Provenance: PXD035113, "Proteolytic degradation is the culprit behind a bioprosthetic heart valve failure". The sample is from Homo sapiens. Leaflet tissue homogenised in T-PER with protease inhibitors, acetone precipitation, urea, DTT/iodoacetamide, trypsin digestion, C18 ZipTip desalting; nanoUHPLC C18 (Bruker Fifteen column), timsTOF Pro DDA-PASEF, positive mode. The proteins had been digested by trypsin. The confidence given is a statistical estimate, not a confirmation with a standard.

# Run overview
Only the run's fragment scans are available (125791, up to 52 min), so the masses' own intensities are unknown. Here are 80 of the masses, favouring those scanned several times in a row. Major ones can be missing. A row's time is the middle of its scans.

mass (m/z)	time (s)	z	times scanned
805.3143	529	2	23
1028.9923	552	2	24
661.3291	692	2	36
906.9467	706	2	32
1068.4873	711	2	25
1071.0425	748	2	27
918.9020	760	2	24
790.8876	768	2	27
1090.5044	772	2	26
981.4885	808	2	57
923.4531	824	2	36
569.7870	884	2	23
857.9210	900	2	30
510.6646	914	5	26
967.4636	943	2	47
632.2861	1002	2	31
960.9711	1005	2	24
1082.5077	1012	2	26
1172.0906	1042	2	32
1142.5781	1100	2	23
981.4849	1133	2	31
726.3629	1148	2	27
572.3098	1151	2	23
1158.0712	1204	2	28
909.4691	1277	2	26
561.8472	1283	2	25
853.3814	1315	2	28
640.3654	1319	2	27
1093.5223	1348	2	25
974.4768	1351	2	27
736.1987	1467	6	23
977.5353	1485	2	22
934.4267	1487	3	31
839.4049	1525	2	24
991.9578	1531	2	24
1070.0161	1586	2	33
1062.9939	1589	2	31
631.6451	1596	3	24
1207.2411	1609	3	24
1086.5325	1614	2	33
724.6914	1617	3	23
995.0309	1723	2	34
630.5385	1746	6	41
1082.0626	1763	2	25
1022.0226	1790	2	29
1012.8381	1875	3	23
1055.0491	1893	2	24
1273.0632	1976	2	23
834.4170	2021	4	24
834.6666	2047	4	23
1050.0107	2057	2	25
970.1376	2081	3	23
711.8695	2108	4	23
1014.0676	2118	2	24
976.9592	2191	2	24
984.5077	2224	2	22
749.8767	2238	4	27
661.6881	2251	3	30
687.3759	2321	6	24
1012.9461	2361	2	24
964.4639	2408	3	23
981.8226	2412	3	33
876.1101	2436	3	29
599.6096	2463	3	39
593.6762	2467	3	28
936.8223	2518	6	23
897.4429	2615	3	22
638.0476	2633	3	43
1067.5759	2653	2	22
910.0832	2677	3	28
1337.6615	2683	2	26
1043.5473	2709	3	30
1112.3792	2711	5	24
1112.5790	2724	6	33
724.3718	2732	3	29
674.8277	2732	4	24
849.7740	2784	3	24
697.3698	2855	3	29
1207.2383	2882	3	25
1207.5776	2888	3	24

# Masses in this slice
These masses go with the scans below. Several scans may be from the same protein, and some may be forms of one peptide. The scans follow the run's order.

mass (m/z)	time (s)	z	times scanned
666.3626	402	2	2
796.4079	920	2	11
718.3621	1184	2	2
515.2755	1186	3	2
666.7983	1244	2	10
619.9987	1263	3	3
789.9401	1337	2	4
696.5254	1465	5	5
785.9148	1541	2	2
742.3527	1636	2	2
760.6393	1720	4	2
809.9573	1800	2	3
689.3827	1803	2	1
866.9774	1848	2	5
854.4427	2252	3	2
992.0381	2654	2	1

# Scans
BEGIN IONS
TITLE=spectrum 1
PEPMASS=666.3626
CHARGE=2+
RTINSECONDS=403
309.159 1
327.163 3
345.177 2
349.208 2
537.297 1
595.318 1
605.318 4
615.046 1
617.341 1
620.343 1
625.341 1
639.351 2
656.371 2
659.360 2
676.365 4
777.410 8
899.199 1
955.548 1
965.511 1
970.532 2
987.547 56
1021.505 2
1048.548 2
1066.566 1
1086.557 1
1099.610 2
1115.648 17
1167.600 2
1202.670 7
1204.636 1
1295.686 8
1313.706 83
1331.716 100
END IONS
Putative peptide: ESKPLTAQQTTK [secure]
Ion assignments:
- 327.163: b3-H2O+
- 345.177: b3+
- 349.208: y3+
- 537.297: b5-H2O+
- 605.318: y5+
- 656.371: b6+
- 676.365: y6+
- 777.410: y7+
- 965.511: b9-H2O+
- 970.532: y9-NH3+
- 987.547: y9+
- 1066.566: b10-H2O+
- 1115.648: y10+
- 1167.600: b11-H2O+
- 1202.670: y11+
- 1331.716: precursor+

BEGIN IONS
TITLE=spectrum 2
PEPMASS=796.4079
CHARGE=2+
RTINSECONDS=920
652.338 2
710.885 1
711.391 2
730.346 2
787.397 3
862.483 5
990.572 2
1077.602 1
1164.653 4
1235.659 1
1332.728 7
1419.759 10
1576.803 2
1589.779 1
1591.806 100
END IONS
Putative peptide: GDSPASSKPISINYR [secure]
Ion assignments:
- 652.338: y5+
- 730.346: b8+
- 787.397: precursor-H2O++
- 862.483: y7+
- 990.572: y8+
- 1077.602: y9+
- 1164.653: y10+
- 1235.659: y11+
- 1332.728: y12+
- 1419.759: y13+
- 1591.806: precursor+

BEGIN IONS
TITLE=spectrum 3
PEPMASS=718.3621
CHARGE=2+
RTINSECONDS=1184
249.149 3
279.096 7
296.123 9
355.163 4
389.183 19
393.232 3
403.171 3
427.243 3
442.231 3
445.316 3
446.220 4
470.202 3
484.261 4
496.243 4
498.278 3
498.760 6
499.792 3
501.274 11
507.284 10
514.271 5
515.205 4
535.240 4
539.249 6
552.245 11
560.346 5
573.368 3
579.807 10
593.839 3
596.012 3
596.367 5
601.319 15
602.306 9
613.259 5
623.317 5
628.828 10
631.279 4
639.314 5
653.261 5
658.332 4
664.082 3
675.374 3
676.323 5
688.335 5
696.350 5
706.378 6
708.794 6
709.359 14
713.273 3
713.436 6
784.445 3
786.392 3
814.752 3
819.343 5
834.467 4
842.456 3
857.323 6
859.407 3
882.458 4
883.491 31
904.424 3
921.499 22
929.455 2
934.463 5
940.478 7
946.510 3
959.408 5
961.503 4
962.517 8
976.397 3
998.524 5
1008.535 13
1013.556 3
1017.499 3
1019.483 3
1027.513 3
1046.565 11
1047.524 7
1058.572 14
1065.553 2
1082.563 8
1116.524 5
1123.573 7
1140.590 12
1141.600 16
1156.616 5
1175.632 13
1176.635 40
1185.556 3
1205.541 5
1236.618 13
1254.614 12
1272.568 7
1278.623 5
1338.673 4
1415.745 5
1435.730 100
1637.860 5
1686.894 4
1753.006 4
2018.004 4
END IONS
Compared with scan 2, this peptide measures about 156.09 Da lighter. Shifted by that mass: scan 2's y5+ to 496.243 (y4+ here), y7+ to 706.378 (y6+ here), y8+ to 834.467 (y7+ here), y9+ to 921.499 (y8+ here), y12+ to 1176.635 (y11+ here).
Putative peptide: GDSPASSKPISINY [probable]
Ion assignments:
- 279.096: y2-NH3+
- 296.123: y2+
- 496.243: y4+
- 515.205: b6+
- 579.807: y11-H2O++
- 623.317: y12-H2O++
- 706.378: y6+
- 709.359: precursor-H2O++
- 834.467: y7+
- 921.499: y8+
- 940.478: b10+
- 1008.535: y9+
- 1027.513: b11+
- 1123.573: b12-NH3+
- 1140.590: b12+
- 1141.600: b12+ M+1
- 1176.635: y11+
- 1236.618: b13-H2O+
- 1254.614: b13+

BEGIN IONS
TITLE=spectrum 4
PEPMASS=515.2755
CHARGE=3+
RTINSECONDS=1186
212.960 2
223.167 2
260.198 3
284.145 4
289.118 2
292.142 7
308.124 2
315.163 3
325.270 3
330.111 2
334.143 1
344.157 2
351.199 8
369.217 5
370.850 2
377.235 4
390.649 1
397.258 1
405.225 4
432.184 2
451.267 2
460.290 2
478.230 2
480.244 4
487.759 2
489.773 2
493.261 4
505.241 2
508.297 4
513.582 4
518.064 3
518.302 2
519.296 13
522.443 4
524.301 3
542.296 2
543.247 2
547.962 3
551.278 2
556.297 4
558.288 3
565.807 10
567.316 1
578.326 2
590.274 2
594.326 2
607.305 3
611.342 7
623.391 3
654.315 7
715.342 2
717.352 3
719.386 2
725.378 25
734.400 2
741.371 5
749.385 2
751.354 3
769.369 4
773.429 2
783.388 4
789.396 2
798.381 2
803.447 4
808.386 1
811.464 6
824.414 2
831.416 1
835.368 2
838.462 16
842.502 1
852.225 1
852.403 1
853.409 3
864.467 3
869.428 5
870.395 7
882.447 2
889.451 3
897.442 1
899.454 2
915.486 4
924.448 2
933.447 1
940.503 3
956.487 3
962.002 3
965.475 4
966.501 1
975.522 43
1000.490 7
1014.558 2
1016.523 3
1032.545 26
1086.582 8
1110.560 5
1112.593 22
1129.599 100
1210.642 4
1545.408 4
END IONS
Putative peptide: EATIPGHLNSYTIK [secure]
Ion assignments:
- 260.198: y2+
- 292.142: int. PGH
- 315.163: int. LNS
- 405.225: int. IPGH
- 478.230: int. LNSY
- 524.301: y4+
- 551.278: b6-H2O+
- 556.297: y10-H2O++
- 611.342: y5+
- 725.378: y6+
- 838.462: y7+
- 975.522: y8+
- 1032.545: y9+
- 1112.593: y10-NH3+
- 1129.599: y10+

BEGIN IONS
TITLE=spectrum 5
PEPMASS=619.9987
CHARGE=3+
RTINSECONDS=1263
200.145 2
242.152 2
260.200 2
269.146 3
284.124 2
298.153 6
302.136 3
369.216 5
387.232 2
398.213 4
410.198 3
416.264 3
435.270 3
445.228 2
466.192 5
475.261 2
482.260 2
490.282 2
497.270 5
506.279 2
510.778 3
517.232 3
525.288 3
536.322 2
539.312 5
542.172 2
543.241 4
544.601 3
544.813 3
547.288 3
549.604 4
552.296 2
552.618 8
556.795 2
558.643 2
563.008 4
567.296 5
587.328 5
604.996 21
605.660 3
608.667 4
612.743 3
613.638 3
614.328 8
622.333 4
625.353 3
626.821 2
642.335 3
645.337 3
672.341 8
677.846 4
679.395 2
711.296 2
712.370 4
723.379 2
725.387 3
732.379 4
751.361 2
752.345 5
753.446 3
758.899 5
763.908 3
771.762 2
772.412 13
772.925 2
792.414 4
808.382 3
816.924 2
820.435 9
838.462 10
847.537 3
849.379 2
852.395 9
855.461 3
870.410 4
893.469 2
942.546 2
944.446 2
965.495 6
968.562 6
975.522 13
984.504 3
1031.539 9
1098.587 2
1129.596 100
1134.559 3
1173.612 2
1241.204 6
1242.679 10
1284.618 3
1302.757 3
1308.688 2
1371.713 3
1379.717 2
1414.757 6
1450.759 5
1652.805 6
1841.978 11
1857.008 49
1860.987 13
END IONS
Against scan 4, the neutral mass is about 314.17 Da heavier. Recurring here: scan 4's y2+, y6+, y7+, y8+ and y10+.
Putative peptide: WKEATIPGHLNSYTIK [secure]
Ion assignments:
- 260.200: y2+
- 284.124: int. EAT-H2O
- 298.153: b2-NH3+
- 302.136: int. EAT
- 466.192: int. NSYT
- 556.795: y10-NH3++
- 614.328: precursor-NH3+++
- 712.370: b6-NH3+
- 725.387: y6+
- 763.908: y14-NH3++
- 772.412: y14++
- 838.462: y7+
- 975.522: y8+
- 1129.596: y10+
- 1242.679: y11+
- 1414.757: y13+

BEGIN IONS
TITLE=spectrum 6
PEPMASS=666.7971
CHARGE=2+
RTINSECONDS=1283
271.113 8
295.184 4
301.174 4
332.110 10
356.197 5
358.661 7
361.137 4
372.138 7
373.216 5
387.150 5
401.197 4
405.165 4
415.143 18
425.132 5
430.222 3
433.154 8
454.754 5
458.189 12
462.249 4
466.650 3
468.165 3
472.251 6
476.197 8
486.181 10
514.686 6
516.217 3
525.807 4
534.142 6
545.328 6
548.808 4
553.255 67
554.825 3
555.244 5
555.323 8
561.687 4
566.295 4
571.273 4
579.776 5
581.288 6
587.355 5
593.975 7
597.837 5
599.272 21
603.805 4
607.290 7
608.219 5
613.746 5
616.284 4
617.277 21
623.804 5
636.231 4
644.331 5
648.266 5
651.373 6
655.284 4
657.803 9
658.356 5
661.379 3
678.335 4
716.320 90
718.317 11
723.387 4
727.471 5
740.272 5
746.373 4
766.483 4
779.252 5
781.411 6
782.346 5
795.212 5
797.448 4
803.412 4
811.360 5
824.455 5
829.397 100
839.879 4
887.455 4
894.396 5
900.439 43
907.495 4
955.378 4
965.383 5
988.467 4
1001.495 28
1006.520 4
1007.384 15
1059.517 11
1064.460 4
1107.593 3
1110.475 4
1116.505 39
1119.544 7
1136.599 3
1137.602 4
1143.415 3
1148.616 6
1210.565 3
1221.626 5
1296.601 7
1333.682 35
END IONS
Putative peptide: SEDTALYFC(+57.02)AR [secure]
Ion assignments:
- 332.110: b3+
- 358.661: y5++
- 415.143: b4-H2O+
- 433.154: b4+
- 486.181: b5-H2O+
- 553.255: y4+
- 599.272: b6-H2O+
- 617.277: b6+
- 657.803: precursor-H2O++
- 716.320: y5+
- 829.397: y6+
- 900.439: y7+
- 1001.495: y8+
- 1116.505: y9+

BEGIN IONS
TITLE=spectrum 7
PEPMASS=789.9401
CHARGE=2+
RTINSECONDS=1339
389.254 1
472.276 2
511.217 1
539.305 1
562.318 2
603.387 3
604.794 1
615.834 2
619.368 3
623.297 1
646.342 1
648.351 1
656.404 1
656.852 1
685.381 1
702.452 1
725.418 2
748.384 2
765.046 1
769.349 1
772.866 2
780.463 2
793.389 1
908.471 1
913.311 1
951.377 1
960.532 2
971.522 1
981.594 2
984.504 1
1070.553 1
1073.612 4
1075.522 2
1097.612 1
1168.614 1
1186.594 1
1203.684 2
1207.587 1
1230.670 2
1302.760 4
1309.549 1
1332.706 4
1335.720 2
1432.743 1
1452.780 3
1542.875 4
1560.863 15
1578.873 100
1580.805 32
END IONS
Putative peptide: EFTKLEEVLTNKK [probable]
Ion assignments:
- 389.254: y3+
- 603.387: y5+
- 702.452: y6+
- 725.418: y12++
- 748.384: b6+
- 960.532: y8+
- 1073.612: y9+
- 1302.760: y11+
- 1432.743: b12+
- 1578.873: precursor+

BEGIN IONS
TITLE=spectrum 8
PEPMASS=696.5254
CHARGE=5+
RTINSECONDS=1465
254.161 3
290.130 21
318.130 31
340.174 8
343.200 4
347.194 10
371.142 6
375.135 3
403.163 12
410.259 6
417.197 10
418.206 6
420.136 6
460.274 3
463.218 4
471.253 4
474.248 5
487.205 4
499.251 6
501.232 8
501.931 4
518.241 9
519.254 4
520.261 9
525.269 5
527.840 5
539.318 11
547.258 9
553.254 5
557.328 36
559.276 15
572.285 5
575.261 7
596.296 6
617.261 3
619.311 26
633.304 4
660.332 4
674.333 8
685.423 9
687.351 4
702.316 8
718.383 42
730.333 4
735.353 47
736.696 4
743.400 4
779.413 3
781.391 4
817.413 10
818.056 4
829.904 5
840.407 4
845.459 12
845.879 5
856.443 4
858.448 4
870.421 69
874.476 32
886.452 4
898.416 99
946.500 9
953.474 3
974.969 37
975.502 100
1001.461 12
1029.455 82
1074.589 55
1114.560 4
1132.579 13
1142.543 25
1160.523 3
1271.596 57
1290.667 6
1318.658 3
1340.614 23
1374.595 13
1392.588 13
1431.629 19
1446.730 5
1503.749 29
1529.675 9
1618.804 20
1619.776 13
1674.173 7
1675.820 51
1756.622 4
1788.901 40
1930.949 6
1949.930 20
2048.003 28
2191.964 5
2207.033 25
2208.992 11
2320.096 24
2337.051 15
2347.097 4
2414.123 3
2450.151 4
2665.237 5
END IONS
Putative peptide: RPHETGGYMLEC(+57.02)VC(+57.02)LGN(+0.98)GKGEWTC(+57.02)KPIAEK [secure]
Ion assignments:
- 254.161: b2+
- 347.194: y3+
- 403.163: int. LEC(+57.02)
- 420.136: int. C(+57.02)VC(+57.02)
- 460.274: y4+
- 501.931: y13+++
- 520.261: b4+
- 539.318: y5-H2O+
- 557.328: y5+
- 559.276: y15+++
- 660.332: b6-H2O+
- 685.423: y6+
- 735.353: b7+
- 829.904: y15-NH3++
- 845.459: y7+
- 870.421: a8+
- 886.452: y16-NH3++
- 898.416: b8+
- 946.500: y8+
- 974.969: y17++
- 1001.461: a9+
- 1029.455: b9+
- 1114.560: y9-H2O+
- 1132.579: y9+
- 1142.543: b10+
- 1160.523: y20-NH3++
- 1271.596: b11+
- 1318.658: y11+
- 1431.629: b12+
- 1446.730: y12+
- 1503.749: y13+
- 1618.804: y14+
- 1675.820: y15+
- 1788.901: y16+
- 1930.949: y17-H2O+
- 2048.003: y18+
- 2337.051: y20+
- 2450.151: y21+

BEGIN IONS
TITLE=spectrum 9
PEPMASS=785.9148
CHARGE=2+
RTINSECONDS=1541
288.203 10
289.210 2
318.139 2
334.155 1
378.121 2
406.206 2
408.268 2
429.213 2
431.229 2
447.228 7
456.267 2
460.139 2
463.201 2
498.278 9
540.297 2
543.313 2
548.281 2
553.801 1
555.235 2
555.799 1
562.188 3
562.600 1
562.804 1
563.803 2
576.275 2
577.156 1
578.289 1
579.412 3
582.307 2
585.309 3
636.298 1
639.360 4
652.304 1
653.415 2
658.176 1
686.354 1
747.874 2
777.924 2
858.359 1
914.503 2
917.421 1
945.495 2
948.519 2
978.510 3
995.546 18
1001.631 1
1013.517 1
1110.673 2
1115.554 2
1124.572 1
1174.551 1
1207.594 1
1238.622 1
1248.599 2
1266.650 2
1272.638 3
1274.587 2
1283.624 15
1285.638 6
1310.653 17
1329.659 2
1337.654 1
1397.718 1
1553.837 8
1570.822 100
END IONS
Putative peptide: LFWEPMKVHDIR [secure]
Ion assignments:
- 288.203: y2+
- 456.267: int. PMKV
- 463.201: int. FWE
- 498.278: y8++
- 540.297: y4+
- 553.801: y9-H2O++
- 562.804: y9++
- 576.275: b4+
- 639.360: y5+
- 978.510: y8-NH3+
- 995.546: y8+
- 1013.517: b8-H2O+
- 1124.572: y9+
- 1283.624: b10+
- 1310.653: y10+
- 1570.822: precursor+

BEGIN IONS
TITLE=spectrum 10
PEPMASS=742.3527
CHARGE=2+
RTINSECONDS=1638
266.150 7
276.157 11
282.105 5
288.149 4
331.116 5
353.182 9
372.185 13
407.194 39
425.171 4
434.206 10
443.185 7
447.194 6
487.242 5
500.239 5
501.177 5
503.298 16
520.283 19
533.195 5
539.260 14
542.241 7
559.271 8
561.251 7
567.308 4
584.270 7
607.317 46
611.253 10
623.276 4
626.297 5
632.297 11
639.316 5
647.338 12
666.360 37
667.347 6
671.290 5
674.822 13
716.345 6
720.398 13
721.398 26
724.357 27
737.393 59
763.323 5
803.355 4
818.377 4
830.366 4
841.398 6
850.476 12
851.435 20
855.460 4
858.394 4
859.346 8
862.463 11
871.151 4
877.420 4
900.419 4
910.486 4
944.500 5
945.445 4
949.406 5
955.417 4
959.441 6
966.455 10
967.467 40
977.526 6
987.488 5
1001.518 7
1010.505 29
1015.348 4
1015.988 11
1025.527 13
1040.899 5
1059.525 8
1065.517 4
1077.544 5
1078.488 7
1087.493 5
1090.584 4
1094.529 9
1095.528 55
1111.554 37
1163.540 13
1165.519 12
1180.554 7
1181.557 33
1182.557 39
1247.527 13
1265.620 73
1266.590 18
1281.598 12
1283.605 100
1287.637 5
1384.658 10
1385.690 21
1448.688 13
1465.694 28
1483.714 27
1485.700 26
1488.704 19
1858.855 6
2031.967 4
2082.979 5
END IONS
Putative peptide: GEWTC(+57.02)IAYSQLR [probable]
Ion assignments:
- 503.298: y4+
- 666.360: y5+
- 737.393: y6+
- 850.476: y7+
- 1010.505: y8+
- 1094.529: y9-NH3+
- 1111.554: y9+
Probable second peptide in the scan: VTTSQDMLSIMEK (2+, m/z 741.86): y2+ 276.157, y3+ 407.194, y4+ 520.283, y6+ 720.398, b7+ 763.323, y7+ 851.435, y8+ 966.455, y10+ 1181.557

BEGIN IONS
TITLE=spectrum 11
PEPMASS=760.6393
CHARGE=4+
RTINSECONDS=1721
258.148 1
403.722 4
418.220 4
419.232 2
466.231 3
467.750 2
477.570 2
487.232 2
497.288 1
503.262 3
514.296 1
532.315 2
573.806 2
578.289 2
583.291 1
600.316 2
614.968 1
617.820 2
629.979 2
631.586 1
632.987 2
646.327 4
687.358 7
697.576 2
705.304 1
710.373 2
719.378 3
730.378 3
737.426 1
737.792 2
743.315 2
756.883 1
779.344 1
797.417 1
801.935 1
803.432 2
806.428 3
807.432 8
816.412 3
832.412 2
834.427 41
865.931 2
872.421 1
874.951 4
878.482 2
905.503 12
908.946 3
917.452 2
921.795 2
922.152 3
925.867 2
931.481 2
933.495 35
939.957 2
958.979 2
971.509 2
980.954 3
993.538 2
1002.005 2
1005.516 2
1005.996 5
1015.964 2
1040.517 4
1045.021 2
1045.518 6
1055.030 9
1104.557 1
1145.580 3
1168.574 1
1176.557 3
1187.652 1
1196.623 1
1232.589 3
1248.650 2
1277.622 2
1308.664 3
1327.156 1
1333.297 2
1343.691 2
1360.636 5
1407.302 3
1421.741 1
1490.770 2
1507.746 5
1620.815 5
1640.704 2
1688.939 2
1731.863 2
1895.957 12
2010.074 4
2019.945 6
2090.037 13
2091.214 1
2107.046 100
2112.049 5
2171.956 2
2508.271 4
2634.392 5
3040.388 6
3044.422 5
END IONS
Putative peptide: YVRPGGGFVPNFQLFEKGDVNGEKEQK [probable]
Ion assignments:
- 258.148: y2-NH3+
- 419.232: b3+
- 487.232: int. PNFQ
- 503.262: int. NFQL
- 514.296: y4-H2O+
- 532.315: y4+
- 600.316: int. PNFQL
- 646.327: b12++
- 687.358: b7+
- 710.373: b13++
- 806.428: a8+
- 816.412: b8-H2O+
- 832.412: y7+
- 834.427: b8+
- 865.931: y15-H2O++
- 874.951: y15++
- 905.503: a9+
- 931.481: y8+
- 933.495: b9+
- 939.957: y16-NH3++
- 1005.516: y17++
- 1045.021: y18-H2O++
- 1045.518: y18-NH3++
- 1055.030: b19++
- 1104.557: b20++
- 1168.574: y20-NH3++
- 1196.623: y21-H2O++
- 1507.746: y13+
- 1620.815: y14+
- 1731.863: y15-NH3+
- 1895.957: y16+
- 2090.037: y18-NH3+
- 2107.046: y18+
- 2508.271: b23+

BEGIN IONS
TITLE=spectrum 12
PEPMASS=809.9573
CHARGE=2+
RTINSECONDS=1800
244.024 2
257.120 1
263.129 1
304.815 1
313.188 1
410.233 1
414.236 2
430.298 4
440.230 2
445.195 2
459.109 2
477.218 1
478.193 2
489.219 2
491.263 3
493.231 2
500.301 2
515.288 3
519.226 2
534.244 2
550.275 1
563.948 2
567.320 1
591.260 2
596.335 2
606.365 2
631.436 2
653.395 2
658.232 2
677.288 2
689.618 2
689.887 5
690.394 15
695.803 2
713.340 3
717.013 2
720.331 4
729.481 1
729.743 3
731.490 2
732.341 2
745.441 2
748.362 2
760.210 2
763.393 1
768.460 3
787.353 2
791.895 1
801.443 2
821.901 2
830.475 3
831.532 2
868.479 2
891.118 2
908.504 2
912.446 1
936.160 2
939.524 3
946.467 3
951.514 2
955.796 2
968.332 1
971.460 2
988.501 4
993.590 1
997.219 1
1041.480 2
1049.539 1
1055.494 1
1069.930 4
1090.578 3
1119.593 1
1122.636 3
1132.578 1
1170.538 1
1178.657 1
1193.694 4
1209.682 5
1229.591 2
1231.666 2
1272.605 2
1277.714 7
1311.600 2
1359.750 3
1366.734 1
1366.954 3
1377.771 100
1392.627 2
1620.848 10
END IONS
Putative peptide: LQPASEYTVSLVAIK [uncertain]
Ion assignments:
- 410.233: b4+
- 430.298: y4+
- 596.335: y11-H2O++
- 729.481: y7+
- 801.443: precursor-NH3++
- 971.460: b9-H2O+
- 993.590: y9+
- 1122.636: y10+
- 1209.682: y11+
- 1359.750: y13-H2O+
- 1377.771: y13+

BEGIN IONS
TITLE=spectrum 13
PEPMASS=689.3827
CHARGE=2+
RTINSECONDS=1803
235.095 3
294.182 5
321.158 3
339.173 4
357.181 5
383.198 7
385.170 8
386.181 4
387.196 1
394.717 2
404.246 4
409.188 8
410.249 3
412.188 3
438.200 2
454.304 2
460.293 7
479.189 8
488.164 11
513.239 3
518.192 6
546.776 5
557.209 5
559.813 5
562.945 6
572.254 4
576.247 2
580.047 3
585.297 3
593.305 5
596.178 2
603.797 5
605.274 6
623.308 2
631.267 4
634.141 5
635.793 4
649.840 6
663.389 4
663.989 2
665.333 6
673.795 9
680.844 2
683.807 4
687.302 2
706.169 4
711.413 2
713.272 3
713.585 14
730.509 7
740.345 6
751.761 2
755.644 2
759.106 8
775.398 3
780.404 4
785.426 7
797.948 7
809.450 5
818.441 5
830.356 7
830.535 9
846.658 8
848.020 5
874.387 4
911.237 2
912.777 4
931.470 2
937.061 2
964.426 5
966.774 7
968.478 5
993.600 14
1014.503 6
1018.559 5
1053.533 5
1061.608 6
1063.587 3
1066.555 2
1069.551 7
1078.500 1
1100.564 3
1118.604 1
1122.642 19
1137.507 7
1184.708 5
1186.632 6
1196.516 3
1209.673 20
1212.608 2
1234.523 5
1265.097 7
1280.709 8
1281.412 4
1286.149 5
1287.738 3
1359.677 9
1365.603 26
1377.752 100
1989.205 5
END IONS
Putative peptide: PASEYTVSLVAIK [favoured]
Ion assignments:
- 385.170: b4+
- 631.267: b6-H2O+
- 830.535: y8+
- 993.600: y9+
- 1100.564: b11-H2O+
- 1122.642: y10+
- 1209.673: y11+
- 1280.709: y12+

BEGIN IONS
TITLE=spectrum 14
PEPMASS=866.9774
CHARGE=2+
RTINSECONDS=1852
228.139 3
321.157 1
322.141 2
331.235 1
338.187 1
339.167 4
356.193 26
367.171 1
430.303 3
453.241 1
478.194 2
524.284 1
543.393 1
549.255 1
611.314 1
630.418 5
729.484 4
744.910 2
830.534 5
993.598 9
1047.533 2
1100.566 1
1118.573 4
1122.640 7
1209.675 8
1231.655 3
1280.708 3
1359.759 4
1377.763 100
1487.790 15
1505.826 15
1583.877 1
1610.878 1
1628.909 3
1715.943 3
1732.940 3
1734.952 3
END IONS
Putative peptide: NLQPASEYTVSLVAIK [secure]
Ion assignments:
- 331.235: y3+
- 339.167: b3-NH3+
- 356.193: b3+
- 430.303: y4+
- 453.241: b4+
- 524.284: b5+
- 611.314: b6+
- 630.418: y6+
- 729.484: y7+
- 830.534: y8+
- 993.598: y9+
- 1122.640: y10+
- 1209.675: y11+
- 1280.708: y12+
- 1359.759: y13-H2O+
- 1377.763: y13+
- 1505.826: y14+
- 1732.940: precursor+

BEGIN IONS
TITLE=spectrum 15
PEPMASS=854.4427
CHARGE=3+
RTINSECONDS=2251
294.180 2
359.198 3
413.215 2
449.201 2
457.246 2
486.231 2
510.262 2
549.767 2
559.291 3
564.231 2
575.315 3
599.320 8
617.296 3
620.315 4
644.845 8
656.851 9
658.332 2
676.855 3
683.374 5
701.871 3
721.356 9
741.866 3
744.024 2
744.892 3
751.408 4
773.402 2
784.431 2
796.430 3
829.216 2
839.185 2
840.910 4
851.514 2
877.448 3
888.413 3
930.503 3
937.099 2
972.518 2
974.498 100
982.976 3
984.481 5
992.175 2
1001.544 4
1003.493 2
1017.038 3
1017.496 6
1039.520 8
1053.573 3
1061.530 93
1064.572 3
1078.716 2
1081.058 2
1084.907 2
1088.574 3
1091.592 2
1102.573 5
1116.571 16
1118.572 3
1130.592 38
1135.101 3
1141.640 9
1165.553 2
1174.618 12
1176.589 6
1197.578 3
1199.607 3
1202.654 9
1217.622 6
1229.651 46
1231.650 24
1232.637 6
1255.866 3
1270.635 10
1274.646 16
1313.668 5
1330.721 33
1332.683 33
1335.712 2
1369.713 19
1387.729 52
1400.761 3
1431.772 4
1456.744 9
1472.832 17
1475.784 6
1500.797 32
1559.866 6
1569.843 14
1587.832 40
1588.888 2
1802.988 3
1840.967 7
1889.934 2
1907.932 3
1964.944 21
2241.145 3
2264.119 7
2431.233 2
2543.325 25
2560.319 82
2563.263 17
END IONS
Putative peptide: LPISRN(+0.98)TFAEVTGLSPGVTYYFK [favoured]
Ion assignments:
- 294.180: y2+
- 449.201: int. TFAE
- 457.246: y3+
- 620.315: y4+
- 656.851: b12-H2O++
- 658.332: y12-NH3++
- 721.356: y5+
- 877.448: y7+
- 930.503: b8+
- 974.498: y8+
- 1001.544: b9+
- 1061.530: y9+
- 1130.592: b10+
- 1174.618: y10+
- 1199.607: b22-NH3++
- 1229.651: b11+
- 1231.650: y11+
- 1313.668: b12-NH3+
- 1330.721: b12+
- 1332.683: y12+
- 1369.713: b13-H2O+
- 1387.729: b13+
- 1431.772: y13+
- 1500.797: b14+
- 1569.843: b15-H2O+
- 1587.832: b15+
- 1840.967: b18+
- 2431.233: y22-NH3+

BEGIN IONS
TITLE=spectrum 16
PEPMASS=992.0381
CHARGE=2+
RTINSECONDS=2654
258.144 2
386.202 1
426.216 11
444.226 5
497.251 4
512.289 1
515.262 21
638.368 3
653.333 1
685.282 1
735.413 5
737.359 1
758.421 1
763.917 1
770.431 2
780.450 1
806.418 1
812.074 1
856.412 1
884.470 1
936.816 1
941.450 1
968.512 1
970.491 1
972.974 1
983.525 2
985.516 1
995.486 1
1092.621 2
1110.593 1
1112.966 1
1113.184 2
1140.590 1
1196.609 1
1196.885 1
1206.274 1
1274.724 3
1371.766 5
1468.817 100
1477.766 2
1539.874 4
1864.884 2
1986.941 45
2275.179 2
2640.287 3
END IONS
Putative peptide: (+57.02)-VTWAPPPSIDLTNFLVR [outside chance]
Ion assignments:
- 258.144: b2+
- 426.216: b3-H2O+
- 444.226: b3+
- 497.251: b4-H2O+
- 515.262: b4+
- 770.431: y14++
- 806.418: b7+
- 983.525: precursor-NH3++
- 1274.724: y11+
- 1371.766: y12+
- 1468.817: y13+
- 1539.874: y14+

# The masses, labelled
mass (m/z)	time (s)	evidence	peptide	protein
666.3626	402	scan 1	ESKPLTAQQTTK	FN1
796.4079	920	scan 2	GDSPASSKPISINYR	FN1
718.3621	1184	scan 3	GDSPASSKPISINY	FN1
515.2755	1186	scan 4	EATIPGHLNSYTIK	FN1
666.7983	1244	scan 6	SEDTALYFC(+57.02)AR	-
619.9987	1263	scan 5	WKEATIPGHLNSYTIK	FN1
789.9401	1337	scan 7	EFTKLEEVLTNKK	GSTO1
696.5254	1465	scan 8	RPHETGGYMLEC(+57.02)VC(+57.02)LGN(+0.98)GKGEWTC(+57.02)KPIAEK	FN1
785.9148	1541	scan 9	LFWEPMKVHDIR	GPX3 (or a close relative)
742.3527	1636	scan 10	GEWTC(+57.02)IAYSQLR	FN1
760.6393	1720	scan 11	YVRPGGGFVPNFQLFEKGDVNGEKEQK	GPX3
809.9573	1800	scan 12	LQPASEYTVSLVAIK (uncertain)	FN1, if the peptide is right
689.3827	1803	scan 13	PASEYTVSLVAIK (uncertain)	FN1, if the peptide is right
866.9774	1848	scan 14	NLQPASEYTVSLVAIK	FN1
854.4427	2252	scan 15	LPISRN(+0.98)TFAEVTGLSPGVTYYFK (uncertain)	FN1, if the peptide is right
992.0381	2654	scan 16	(+57.02)-VTWAPPPSIDLTNFLVR (only a guess)	FN1, if the peptide is right

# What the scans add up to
- Scans 1, 2, 3, 4, 5, 8, 10 and 14: 8 peptides of Fibronectin (FN1, P02751). These scans cover residues 156-185, 504-515, 654-669, 985-996, 1055-1070 and 1616-1630 of its 2477 residues. Scans 12, 13, 15 and 16 may belong here too.
- Scans 9 and 11: 2 peptides of Glutathione peroxidase 3 (GPX3, P22352). These scans cover residues 121-147 and 169-180 of its 226 residues. 1 of the peptides could also come from a close relative.